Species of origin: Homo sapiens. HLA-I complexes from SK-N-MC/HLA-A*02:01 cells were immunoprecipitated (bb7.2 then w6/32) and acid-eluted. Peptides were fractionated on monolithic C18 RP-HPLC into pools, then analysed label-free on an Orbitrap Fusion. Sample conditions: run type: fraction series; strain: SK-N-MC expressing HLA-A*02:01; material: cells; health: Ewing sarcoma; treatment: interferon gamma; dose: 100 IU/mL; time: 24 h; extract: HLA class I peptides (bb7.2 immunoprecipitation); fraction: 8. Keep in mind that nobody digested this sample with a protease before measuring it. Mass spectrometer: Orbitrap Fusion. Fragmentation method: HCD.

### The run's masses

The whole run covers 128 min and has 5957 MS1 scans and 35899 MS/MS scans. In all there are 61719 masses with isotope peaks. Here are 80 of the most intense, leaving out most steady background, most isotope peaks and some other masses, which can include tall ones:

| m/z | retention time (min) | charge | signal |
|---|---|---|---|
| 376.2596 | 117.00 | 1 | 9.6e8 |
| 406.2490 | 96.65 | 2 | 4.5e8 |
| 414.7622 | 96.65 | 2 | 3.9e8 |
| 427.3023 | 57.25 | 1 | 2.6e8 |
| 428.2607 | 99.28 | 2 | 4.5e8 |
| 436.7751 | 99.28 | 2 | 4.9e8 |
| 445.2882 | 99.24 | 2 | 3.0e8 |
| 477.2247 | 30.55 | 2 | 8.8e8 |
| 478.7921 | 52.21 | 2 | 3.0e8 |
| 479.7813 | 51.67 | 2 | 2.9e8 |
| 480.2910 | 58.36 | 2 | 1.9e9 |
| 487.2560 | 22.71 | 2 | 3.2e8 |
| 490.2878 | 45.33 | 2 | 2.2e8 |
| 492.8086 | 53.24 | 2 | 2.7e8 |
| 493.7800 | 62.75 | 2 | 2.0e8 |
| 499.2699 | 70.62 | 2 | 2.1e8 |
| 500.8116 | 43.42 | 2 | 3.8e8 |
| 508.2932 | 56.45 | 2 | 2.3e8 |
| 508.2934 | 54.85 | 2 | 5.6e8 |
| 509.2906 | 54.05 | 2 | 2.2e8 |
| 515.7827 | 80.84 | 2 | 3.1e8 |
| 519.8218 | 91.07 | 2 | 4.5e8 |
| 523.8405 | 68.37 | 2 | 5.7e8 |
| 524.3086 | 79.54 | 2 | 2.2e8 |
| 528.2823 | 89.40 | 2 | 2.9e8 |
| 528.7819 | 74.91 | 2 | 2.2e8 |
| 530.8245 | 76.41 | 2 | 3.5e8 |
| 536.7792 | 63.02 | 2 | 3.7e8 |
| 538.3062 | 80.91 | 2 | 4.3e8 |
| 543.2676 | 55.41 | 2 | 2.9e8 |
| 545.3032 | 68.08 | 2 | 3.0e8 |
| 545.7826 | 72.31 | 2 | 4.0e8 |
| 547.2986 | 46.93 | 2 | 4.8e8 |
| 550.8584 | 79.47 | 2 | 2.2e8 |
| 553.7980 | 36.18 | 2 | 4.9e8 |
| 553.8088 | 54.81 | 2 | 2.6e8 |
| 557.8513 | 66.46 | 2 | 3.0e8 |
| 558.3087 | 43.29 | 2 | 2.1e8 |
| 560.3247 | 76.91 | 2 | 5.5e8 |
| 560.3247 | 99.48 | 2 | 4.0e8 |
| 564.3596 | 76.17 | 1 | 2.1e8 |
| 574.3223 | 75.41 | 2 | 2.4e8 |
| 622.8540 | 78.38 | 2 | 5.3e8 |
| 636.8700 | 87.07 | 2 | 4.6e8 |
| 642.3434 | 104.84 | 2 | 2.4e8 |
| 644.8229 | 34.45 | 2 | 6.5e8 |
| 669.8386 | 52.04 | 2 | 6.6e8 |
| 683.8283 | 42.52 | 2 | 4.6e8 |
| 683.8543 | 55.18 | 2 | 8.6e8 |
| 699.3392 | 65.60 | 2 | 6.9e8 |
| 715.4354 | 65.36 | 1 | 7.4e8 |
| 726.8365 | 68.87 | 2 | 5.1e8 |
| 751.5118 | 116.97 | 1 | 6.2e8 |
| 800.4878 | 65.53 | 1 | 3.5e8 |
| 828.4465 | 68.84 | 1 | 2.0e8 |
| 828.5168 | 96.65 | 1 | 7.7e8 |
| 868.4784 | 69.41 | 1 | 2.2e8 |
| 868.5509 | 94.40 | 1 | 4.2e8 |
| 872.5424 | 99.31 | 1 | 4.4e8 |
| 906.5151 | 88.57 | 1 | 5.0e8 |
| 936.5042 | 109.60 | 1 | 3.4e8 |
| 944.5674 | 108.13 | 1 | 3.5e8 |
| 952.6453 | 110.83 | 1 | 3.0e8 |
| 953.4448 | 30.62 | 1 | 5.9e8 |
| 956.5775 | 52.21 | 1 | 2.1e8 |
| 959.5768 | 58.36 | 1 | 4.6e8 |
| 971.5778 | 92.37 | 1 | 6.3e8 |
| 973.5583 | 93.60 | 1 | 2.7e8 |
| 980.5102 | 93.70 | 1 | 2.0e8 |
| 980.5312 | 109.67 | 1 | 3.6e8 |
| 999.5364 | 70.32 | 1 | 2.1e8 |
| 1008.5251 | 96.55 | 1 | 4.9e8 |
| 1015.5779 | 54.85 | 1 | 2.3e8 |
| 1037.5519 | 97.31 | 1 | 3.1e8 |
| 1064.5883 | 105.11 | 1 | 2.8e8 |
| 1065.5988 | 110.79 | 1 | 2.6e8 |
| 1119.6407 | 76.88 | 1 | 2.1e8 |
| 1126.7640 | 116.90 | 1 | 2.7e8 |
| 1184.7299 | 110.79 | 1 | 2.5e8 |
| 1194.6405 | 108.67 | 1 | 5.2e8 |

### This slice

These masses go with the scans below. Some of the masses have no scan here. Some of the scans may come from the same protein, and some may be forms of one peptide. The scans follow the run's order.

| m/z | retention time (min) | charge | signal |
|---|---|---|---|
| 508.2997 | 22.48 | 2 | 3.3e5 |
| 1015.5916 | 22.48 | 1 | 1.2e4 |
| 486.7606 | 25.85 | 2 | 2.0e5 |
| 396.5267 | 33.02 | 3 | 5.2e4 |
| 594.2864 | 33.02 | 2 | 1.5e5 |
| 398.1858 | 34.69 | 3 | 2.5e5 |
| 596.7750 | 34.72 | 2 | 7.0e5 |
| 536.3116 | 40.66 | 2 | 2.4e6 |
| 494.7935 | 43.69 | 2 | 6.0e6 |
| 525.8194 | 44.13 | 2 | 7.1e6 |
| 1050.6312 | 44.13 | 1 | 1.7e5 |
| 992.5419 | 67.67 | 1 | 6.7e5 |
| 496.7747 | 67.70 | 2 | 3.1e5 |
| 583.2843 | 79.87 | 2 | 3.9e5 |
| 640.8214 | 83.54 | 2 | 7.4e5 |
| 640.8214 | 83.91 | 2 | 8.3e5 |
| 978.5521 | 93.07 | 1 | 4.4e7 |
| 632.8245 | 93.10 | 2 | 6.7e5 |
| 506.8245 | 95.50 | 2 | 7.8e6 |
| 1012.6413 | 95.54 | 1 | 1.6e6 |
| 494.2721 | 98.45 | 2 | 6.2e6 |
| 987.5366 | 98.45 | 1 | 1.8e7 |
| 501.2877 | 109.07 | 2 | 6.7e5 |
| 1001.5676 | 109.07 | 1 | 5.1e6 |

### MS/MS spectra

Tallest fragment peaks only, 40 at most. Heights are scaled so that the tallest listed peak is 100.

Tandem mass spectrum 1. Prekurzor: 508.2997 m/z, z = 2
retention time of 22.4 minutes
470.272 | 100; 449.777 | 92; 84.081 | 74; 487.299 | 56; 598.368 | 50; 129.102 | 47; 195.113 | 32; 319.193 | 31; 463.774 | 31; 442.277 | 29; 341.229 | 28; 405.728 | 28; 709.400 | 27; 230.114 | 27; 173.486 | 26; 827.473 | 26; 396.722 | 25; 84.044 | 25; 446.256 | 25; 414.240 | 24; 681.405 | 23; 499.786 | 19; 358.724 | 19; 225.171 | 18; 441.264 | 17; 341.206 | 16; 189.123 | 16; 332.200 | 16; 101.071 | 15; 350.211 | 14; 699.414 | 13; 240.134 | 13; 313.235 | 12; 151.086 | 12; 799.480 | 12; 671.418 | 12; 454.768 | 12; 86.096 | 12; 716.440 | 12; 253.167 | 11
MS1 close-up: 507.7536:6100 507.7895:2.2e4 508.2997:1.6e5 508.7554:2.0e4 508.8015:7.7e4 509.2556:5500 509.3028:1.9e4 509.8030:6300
Interpretation: RLAEKTQVA - 95%
Source protein: Exportin-5 (XPO5, Q9HAV4)
Fragment ions: {"470.272": "b4", "84.081": "K-17 immonium", "598.368": "b5", "463.774": "b8^2", "442.277": "a4", "341.229": "b3", "405.728": "b7-17^2", "827.473": "b7", "84.044": "E-18 immonium", "414.240": "b7^2", "681.405": "b6-18", "499.786": "p-17^2", "341.206": "b6-18^2", "189.123": "y2", "101.071": "Q immonium", "350.211": "b6^2", "699.414": "b6", "313.235": "a3", "799.480": "a7", "671.418": "a6", "454.768": "b8-18^2", "86.096": "L/I immonium", "253.167": "b2-17"}

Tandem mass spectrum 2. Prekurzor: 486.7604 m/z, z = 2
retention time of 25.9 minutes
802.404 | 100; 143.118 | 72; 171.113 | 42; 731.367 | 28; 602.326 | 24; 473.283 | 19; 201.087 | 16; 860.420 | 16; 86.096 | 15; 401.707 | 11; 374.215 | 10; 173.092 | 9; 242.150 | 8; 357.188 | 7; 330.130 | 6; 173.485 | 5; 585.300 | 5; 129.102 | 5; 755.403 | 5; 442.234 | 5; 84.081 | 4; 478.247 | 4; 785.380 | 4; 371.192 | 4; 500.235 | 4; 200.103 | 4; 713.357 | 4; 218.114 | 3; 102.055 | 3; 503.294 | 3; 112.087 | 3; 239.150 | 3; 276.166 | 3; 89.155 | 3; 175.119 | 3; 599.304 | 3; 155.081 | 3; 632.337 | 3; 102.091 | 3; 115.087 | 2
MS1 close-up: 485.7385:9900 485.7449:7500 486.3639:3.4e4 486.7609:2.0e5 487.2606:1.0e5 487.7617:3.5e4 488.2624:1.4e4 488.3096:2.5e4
Interpretation: AVAEEVRQA - 99%
Source protein: Filamin-binding LIM protein 1 (FBLIM1, Q8WUP2)
Fragment ions: {"802.404": "y7", "143.118": "a2", "171.113": "b2", "731.367": "y6", "602.326": "y5", "473.283": "y4", "201.087": "y2-17", "401.707": "y7^2", "374.215": "y3", "242.150": "b3", "357.188": "y3-17", "330.130": "internal AEE", "585.300": "y5-17", "755.403": "b7", "442.234": "b8^2", "478.247": "p-17^2", "785.380": "y7-17", "371.192": "b4", "500.235": "b5", "200.103": "y2-18", "713.357": "y6-18", "218.114": "y2", "102.055": "E immonium", "112.087": "R-17 immonium", "599.304": "b6"}

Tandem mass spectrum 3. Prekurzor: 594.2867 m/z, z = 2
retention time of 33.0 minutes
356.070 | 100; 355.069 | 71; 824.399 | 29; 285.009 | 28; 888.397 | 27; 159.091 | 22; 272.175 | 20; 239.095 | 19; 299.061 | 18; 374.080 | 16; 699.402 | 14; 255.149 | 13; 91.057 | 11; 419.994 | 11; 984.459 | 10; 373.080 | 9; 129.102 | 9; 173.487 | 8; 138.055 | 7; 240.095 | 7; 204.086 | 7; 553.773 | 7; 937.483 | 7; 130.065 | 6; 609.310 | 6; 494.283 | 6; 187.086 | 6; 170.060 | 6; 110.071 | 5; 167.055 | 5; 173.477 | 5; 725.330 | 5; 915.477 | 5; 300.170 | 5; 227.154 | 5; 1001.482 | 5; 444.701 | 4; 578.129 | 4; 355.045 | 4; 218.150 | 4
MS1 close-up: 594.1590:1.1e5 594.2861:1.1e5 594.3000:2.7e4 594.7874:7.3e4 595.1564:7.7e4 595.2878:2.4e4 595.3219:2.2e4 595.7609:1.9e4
Interpretation: WLSQDM[Oxidation]HRV - 90%
Source protein: Exportin-5 (XPO5, Q9HAV4)
Fragment ions: {"824.399": "y7-64", "888.397": "y7", "159.091": "W immonium", "272.175": "a2", "984.459": "y8-17", "937.483": "y8-64", "609.310": "y5-64", "494.283": "y4-64", "110.071": "H immonium", "300.170": "b2", "1001.482": "y8", "444.701": "y7^2"}

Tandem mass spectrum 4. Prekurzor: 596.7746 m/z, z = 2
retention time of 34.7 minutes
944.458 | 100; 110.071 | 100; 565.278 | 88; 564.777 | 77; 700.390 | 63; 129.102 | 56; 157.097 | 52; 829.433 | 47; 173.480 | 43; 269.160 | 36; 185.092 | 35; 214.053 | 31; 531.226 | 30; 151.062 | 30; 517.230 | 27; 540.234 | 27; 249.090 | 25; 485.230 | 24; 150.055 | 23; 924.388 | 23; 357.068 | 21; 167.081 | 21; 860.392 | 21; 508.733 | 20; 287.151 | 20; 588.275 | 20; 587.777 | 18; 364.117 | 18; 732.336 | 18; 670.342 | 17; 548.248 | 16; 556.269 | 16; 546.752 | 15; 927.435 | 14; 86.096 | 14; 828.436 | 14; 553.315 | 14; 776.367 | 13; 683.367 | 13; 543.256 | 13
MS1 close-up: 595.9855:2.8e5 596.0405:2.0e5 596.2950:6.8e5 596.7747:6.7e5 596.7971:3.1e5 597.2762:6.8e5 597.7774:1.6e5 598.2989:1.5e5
Interpretation: TM[Oxidation]DEFRQHL - 99%
Source protein: Cullin-3 (CUL3, Q13618)
Fragment ions: {"944.458": "y7", "110.071": "H immonium", "565.278": "p-64^2 iso1", "564.777": "p-64^2", "700.390": "y5", "829.433": "y6", "269.160": "y2", "185.092": "b2-64", "531.226": "b8^2", "249.090": "b2", "924.388": "b7", "860.392": "b7-64", "364.117": "b3", "548.248": "internal DEFR", "927.435": "y7-17", "86.096": "L/I immonium", "553.315": "y4", "683.367": "y5-17"}

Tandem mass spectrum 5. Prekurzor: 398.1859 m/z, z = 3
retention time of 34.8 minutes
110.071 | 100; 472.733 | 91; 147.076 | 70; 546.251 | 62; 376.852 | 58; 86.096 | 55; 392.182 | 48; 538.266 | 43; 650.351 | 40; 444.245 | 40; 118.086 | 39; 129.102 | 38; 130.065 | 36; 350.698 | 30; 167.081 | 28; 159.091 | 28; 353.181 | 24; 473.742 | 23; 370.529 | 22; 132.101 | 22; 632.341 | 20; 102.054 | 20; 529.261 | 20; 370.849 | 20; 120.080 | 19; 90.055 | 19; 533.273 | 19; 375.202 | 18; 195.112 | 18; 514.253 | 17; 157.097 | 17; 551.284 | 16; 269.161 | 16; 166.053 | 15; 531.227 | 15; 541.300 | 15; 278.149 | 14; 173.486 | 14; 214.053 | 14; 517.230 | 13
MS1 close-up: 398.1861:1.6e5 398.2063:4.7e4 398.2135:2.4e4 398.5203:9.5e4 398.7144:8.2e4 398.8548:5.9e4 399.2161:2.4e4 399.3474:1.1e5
Interpretation: TM[Oxidation]DEFRQHL - 99%
Source protein: Cullin-3 (CUL3, Q13618)
Fragment ions: {"110.071": "H immonium", "472.733": "y7^2", "546.251": "y8^2", "376.852": "p-64^3", "86.096": "L/I immonium", "392.182": "p-18^3", "350.698": "y5^2", "132.101": "y1", "102.054": "E immonium", "120.080": "F immonium", "514.253": "y8-64^2", "269.161": "y2", "531.227": "b8^2"}

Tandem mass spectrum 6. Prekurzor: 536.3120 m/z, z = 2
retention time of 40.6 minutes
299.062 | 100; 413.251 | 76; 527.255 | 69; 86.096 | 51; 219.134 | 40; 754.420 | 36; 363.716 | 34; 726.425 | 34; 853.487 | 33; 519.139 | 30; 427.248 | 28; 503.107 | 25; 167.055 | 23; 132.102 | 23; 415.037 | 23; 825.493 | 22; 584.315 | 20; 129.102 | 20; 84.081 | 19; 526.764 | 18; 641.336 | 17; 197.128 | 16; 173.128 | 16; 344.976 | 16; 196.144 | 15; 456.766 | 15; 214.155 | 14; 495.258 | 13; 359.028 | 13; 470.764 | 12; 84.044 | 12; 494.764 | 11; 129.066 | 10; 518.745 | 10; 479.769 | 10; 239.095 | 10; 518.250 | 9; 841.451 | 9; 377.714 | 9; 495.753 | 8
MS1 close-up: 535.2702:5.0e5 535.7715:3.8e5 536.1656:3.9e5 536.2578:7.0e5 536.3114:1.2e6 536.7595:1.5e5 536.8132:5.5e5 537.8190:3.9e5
Interpretation: SPRKDGLVSL - 90%
Source protein: Galactokinase (GALK1, P51570)
Fragment ions: {"86.096": "L/I immonium", "219.134": "y2", "754.420": "b7", "726.425": "a7", "853.487": "b8", "427.248": "b8^2", "132.102": "y1", "825.493": "a8", "584.315": "b5", "84.081": "K-17 immonium", "641.336": "b6", "470.764": "b9^2", "377.714": "b7^2"}

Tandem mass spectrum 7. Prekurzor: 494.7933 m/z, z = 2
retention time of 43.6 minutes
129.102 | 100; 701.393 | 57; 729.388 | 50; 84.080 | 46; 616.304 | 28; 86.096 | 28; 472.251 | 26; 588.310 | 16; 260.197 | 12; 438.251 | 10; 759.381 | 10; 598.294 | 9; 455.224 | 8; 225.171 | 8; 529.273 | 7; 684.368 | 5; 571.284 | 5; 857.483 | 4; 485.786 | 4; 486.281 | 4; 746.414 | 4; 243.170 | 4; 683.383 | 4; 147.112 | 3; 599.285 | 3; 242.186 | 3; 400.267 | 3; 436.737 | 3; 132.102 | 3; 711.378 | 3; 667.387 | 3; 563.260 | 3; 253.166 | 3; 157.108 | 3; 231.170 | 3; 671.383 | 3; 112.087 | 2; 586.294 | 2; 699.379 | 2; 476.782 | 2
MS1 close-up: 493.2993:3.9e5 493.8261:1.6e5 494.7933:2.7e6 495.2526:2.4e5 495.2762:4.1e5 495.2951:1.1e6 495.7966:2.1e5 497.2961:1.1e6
Interpretation: RLSDGSLKL - 99%
Source protein: General transcription factor 3C polypeptide 2 (GTF3C2, Q8WUA4)
Fragment ions: {"701.393": "a7", "729.388": "b7", "84.080": "K-17 immonium", "616.304": "b6", "86.096": "L/I immonium", "472.251": "b4", "588.310": "a6", "260.197": "y2", "598.294": "b6-18", "455.224": "b4-17", "529.273": "b5", "857.483": "b8", "485.786": "p-18^2", "486.281": "p-17^2", "243.170": "y2-17", "242.186": "y2-18", "132.102": "y1", "711.378": "b7-18", "253.166": "b2-17", "112.087": "R-17 immonium"}

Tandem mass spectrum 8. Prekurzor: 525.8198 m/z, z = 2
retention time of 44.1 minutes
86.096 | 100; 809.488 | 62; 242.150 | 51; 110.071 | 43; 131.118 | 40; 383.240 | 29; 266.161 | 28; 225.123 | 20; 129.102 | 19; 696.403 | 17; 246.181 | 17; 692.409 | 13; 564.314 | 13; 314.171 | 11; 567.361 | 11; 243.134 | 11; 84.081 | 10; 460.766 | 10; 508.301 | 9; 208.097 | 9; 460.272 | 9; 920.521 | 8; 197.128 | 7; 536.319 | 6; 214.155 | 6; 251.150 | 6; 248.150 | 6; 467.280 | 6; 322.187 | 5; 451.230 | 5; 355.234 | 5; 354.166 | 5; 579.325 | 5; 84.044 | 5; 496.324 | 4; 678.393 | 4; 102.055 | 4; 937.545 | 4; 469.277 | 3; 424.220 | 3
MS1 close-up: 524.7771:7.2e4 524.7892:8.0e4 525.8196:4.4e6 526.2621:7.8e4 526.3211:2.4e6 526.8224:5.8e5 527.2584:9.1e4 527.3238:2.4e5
Interpretation: LQLEAIHKV - 99%
Source protein: General transcription factor 3C polypeptide 2 (GTF3C2, Q8WUA4)
Fragment ions: {"86.096": "L/I immonium", "809.488": "y7", "242.150": "b2", "110.071": "H immonium", "383.240": "y3", "266.161": "internal HK", "225.123": "b2-17", "696.403": "y6", "246.181": "y2", "314.171": "internal LEA", "567.361": "y5", "243.134": "internal LE", "84.081": "K-17 immonium", "460.766": "y8-17^2", "460.272": "y8-18^2", "920.521": "y8-17", "214.155": "a2", "251.150": "internal IH", "467.280": "b8^2", "322.187": "internal AIH", "451.230": "internal EAIH", "355.234": "b3", "84.044": "E-18 immonium", "496.324": "y4", "678.393": "y6-18", "102.055": "E immonium", "937.545": "y8", "469.277": "y8^2"}

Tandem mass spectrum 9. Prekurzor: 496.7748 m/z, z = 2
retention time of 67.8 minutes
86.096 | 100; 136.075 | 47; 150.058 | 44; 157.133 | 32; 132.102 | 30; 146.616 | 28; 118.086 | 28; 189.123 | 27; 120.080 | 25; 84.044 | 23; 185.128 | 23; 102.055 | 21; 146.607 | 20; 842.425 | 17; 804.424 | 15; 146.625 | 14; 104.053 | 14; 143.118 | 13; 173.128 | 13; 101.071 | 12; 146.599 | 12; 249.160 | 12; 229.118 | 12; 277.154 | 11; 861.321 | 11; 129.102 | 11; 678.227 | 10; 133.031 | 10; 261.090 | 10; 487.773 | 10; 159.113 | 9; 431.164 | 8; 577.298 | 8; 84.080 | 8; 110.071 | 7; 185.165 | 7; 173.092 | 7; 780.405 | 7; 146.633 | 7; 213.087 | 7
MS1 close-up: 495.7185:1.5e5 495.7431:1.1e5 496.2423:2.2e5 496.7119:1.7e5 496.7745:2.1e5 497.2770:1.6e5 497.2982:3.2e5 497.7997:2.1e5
Interpretation: YLATQVQGL - 99%
Source protein: Formin-binding protein 4 (FNBP4, Q8N3X1)
Fragment ions: {"86.096": "L/I immonium", "136.075": "Y immonium", "132.102": "y1", "189.123": "y2", "84.044": "Q-17 immonium", "804.424": "b7", "101.071": "Q immonium", "249.160": "a2", "277.154": "b2", "487.773": "p-18^2", "577.298": "b5"}

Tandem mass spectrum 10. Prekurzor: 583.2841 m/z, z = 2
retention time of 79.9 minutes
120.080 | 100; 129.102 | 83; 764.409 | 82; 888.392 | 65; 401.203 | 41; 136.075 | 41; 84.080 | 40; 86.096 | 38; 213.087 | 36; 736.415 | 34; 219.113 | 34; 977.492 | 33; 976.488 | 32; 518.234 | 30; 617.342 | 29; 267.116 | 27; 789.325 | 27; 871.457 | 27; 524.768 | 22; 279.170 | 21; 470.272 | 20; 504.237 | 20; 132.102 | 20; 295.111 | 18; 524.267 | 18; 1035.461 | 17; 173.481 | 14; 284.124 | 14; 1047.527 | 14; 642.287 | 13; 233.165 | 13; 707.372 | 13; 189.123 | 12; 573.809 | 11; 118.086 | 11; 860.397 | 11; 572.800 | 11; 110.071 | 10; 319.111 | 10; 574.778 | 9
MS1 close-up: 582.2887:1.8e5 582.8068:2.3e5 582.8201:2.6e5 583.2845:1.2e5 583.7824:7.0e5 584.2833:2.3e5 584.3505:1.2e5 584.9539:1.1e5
Interpretation: YMVDYFKSI - 75% or anything else - 25%
Source protein: NPC intracellular cholesterol transporter 1 (NPC1, O15118), if the peptide is right
Fragment ions: {"120.080": "F immonium", "136.075": "Y immonium", "84.080": "K-17 immonium", "86.096": "L/I immonium", "267.116": "a2", "871.457": "y7", "132.102": "y1", "295.111": "b2", "574.778": "p-17^2"}

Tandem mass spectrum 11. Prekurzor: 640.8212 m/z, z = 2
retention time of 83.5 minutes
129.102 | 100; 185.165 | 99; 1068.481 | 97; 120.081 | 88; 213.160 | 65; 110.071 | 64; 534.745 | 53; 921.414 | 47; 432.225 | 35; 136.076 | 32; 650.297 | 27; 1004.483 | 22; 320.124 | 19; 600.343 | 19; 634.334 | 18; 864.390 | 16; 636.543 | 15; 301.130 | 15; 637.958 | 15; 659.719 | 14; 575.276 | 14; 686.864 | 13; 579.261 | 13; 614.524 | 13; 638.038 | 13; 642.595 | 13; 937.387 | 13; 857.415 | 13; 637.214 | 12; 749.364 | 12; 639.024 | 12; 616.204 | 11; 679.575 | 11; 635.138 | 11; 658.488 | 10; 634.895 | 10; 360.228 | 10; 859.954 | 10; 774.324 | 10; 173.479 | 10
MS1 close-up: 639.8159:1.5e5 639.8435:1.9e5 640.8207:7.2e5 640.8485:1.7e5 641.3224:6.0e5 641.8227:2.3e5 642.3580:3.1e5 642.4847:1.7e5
Interpretation: VLFGDVAM[Oxidation]HYI - 99%
Source protein: Exportin-5 (XPO5, Q9HAV4)
Fragment ions: {"185.165": "a2", "1068.481": "y9", "120.081": "F immonium", "213.160": "b2", "110.071": "H immonium", "534.745": "y9^2", "921.414": "y8", "432.225": "y3", "136.076": "Y immonium", "650.297": "y5", "1004.483": "y9-64", "320.124": "internal FGD", "864.390": "y7", "301.130": "internal HY", "575.276": "b10^2", "579.261": "y4", "857.415": "y8-64", "749.364": "y6", "360.228": "b3"}

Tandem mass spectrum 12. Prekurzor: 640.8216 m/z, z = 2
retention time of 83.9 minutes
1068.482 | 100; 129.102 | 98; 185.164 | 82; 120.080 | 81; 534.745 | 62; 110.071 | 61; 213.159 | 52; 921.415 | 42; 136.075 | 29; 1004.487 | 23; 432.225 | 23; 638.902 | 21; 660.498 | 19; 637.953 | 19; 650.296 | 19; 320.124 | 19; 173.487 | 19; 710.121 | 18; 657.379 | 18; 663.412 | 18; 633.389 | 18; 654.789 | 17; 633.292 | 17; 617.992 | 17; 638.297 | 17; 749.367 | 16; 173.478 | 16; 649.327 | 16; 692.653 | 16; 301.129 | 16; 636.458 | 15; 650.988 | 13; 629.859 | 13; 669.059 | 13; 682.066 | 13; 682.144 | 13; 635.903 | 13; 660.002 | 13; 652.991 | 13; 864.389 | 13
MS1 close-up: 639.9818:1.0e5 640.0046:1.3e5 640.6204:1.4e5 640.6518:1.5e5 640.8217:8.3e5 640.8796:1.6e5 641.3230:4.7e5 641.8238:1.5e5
The same precursor as scan 11 and at about the same time. Shared peaks include that scan's b2, y3, y5, y6, y7, y8, y9 and y9^2.
Interpretation: VLFGDVAM[Oxidation]HYI - 99%
Source protein: Exportin-5 (XPO5, Q9HAV4)
Fragment ions: {"1068.482": "y9", "185.164": "a2", "120.080": "F immonium", "534.745": "y9^2", "110.071": "H immonium", "213.159": "b2", "921.415": "y8", "136.075": "Y immonium", "1004.487": "y9-64", "432.225": "y3", "650.296": "y5", "320.124": "internal FGD", "749.367": "y6", "301.129": "internal HY", "864.389": "y7"}

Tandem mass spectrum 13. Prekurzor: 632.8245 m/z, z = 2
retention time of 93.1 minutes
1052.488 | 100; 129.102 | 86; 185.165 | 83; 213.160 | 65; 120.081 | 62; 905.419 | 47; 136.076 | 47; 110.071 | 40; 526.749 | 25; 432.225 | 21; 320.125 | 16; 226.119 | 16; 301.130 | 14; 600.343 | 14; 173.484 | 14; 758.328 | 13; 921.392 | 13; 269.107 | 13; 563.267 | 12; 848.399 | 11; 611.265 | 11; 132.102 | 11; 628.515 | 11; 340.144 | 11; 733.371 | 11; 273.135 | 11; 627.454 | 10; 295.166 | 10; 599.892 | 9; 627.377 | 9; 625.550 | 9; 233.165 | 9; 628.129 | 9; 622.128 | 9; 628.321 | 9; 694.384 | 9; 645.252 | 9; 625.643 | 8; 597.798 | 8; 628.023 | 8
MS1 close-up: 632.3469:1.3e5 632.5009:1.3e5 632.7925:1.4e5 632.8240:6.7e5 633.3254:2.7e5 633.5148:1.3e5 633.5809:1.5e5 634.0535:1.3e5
Against scan 11, the neutral mass is about 15.99 Da lighter. Recurring here: scan 11's b2 and y3. Shifted by that mass: that scan's y4 to 563.267, y6 to 733.371, y7 to 848.399, y8 to 905.419, y9 to 1052.488.
Interpretation: VLFGDVAMHYI - 99%
Source protein: Exportin-5 (XPO5, Q9HAV4)
Fragment ions: {"1052.488": "y9", "185.165": "a2", "213.160": "b2", "120.081": "F immonium", "905.419": "y8", "136.076": "Y immonium", "110.071": "H immonium", "526.749": "y9^2", "432.225": "y3", "320.125": "internal FGD", "301.130": "internal HY", "269.107": "internal MH", "563.267": "y4", "848.399": "y7", "132.102": "y1", "340.144": "internal AMH", "733.371": "y6", "273.135": "internal HY-28", "295.166": "y2"}

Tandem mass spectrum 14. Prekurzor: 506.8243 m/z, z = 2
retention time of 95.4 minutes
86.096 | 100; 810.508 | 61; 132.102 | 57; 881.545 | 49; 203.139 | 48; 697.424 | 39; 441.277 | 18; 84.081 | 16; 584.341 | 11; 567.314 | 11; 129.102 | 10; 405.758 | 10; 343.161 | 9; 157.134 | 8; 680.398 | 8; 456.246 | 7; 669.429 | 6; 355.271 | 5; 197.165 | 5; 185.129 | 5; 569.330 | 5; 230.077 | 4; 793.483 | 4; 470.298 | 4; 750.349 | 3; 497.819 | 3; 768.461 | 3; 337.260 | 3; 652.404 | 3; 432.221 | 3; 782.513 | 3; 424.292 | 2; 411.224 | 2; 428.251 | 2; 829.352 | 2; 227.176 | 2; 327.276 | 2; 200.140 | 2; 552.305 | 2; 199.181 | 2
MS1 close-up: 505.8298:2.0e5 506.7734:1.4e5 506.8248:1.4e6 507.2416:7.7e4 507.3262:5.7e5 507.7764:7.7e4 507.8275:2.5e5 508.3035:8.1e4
Interpretation: KLLDNLLAL - 99%
Source protein: Exportin-5 (XPO5, Q9HAV4)
Fragment ions: {"86.096": "L/I immonium", "810.508": "b7", "132.102": "y1", "881.545": "b8", "203.139": "y2", "697.424": "b6", "441.277": "b8^2", "84.081": "K-17 immonium", "584.341": "b5", "567.314": "b5-17", "405.758": "b7^2", "343.161": "internal LDN", "680.398": "b6-17", "456.246": "internal LLDN", "669.429": "a6", "355.271": "b3", "185.129": "y2-18", "230.077": "internal DN", "793.483": "b7-17", "470.298": "b4", "497.819": "p-18^2", "337.260": "b3-18", "782.513": "a7", "227.176": "internal LL", "327.276": "a3", "199.181": "internal LL-28"}

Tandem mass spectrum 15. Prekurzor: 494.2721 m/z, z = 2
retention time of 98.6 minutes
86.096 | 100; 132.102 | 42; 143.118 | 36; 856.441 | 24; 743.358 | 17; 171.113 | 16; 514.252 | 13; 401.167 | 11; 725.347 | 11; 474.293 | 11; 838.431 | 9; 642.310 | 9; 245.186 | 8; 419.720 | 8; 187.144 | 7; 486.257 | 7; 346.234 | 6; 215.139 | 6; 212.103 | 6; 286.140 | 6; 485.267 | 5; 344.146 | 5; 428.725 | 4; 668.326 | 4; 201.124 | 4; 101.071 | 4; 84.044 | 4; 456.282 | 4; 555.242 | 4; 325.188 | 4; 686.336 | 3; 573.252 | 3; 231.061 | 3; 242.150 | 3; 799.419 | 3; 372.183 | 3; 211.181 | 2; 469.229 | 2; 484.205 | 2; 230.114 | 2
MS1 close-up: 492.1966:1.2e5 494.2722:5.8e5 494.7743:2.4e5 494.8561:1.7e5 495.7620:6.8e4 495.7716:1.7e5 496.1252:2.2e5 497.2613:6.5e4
Interpretation: GLDDIQTLI - 99%
Source protein: tRNA (guanine(27)-N(2))-dimethyltransferase (TRMT1L, Q7Z2T5)
Fragment ions: {"86.096": "L/I immonium", "132.102": "y1", "143.118": "a2", "856.441": "b8", "743.358": "b7", "171.113": "b2", "514.252": "b5", "401.167": "b4", "725.347": "b7-18", "474.293": "y4", "838.431": "b8-18", "642.310": "b6", "245.186": "y2", "187.144": "internal TL-28", "486.257": "a5", "346.234": "y3", "215.139": "internal TL", "212.103": "internal QT-18", "286.140": "b3", "485.267": "p-18^2", "344.146": "internal LDD", "101.071": "Q immonium", "84.044": "Q-17 immonium", "456.282": "y4-18", "231.061": "internal DD", "242.150": "internal IQ", "799.419": "y7-18", "230.114": "internal QT"}

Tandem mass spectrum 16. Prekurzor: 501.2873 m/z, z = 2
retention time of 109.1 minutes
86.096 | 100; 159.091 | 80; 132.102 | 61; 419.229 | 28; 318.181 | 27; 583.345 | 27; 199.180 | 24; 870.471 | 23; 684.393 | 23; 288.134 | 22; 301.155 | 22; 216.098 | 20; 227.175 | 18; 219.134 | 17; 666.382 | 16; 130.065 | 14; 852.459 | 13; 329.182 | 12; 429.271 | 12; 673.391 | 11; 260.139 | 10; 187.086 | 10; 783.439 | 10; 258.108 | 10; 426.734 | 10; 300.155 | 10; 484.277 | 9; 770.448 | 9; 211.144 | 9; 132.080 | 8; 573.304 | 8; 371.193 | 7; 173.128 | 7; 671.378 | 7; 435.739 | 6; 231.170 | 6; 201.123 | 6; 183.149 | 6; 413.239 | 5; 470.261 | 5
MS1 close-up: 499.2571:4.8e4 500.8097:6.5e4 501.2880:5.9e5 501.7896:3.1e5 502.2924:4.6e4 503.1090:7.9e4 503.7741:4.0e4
Interpretation: LLADAVTWL - 99%
Source protein: Exportin-5 (XPO5, Q9HAV4)
Fragment ions: {"86.096": "L/I immonium", "159.091": "W immonium", "132.102": "y1", "419.229": "y3", "318.181": "y2", "583.345": "b6", "199.180": "a2", "870.471": "b8", "684.393": "b7", "288.134": "internal TW", "227.175": "b2", "666.382": "b7-18", "852.459": "b8-18", "260.139": "internal TW-28", "258.108": "internal ADA", "300.155": "internal LAD", "484.277": "b5", "371.193": "internal LADA", "173.128": "internal VT-28", "201.123": "internal VT", "413.239": "b4"}

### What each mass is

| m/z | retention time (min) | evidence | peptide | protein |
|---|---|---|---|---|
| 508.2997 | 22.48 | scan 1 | RLAEKTQVA | XPO5 |
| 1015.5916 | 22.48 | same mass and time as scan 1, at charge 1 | RLAEKTQVA | XPO5 |
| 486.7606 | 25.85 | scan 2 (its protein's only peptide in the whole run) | AVAEEVRQA | FBLIM1 (rests on one peptide) |
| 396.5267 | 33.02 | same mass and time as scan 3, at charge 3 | WLSQDM[Oxidation]HRV | XPO5 |
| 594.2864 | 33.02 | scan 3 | WLSQDM[Oxidation]HRV | XPO5 |
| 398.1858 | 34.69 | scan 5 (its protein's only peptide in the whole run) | TM[Oxidation]DEFRQHL | CUL3 (rests on one peptide) |
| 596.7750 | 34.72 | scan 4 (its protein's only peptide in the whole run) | TM[Oxidation]DEFRQHL | CUL3 (rests on one peptide) |
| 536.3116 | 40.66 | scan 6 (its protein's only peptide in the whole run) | SPRKDGLVSL | GALK1 (rests on one peptide) |
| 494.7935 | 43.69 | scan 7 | RLSDGSLKL | GTF3C2 |
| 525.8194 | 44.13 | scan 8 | LQLEAIHKV | GTF3C2 |
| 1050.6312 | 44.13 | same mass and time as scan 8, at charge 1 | LQLEAIHKV | GTF3C2 |
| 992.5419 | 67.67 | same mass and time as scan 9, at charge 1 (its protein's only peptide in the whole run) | YLATQVQGL | FNBP4 (rests on one peptide) |
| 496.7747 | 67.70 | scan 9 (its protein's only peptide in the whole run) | YLATQVQGL | FNBP4 (rests on one peptide) |
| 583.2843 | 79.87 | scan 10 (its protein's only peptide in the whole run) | YMVDYFKSI (uncertain) | NPC1, if the peptide is right (rests on one peptide) |
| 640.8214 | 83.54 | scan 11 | VLFGDVAM[Oxidation]HYI | XPO5 |
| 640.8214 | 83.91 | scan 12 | VLFGDVAM[Oxidation]HYI | XPO5 |
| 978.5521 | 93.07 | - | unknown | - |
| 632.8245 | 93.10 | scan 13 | VLFGDVAMHYI | XPO5 |
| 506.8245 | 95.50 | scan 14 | KLLDNLLAL | XPO5 |
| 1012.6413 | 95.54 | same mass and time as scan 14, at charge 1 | KLLDNLLAL | XPO5 |
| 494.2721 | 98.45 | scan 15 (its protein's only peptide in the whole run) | GLDDIQTLI | TRMT1L (rests on one peptide) |
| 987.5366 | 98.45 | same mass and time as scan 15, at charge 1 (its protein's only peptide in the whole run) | GLDDIQTLI | TRMT1L (rests on one peptide) |
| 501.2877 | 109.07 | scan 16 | LLADAVTWL | XPO5 |
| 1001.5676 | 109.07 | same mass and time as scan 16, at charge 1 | LLADAVTWL | XPO5 |

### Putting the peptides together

- Scans 1, 3, 11, 12, 13, 14 and 16: 5 peptides of Exportin-5 (XPO5, Q9HAV4). These scans cover residues 53-61, 289-299, 680-688, 771-779 and 1064-1072 of its 1204 residues.
- Scans 7 and 8: 2 peptides of General transcription factor 3C polypeptide 2 (GTF3C2, Q8WUA4). These scans cover residues 595-603 and 832-840 of its 911 residues.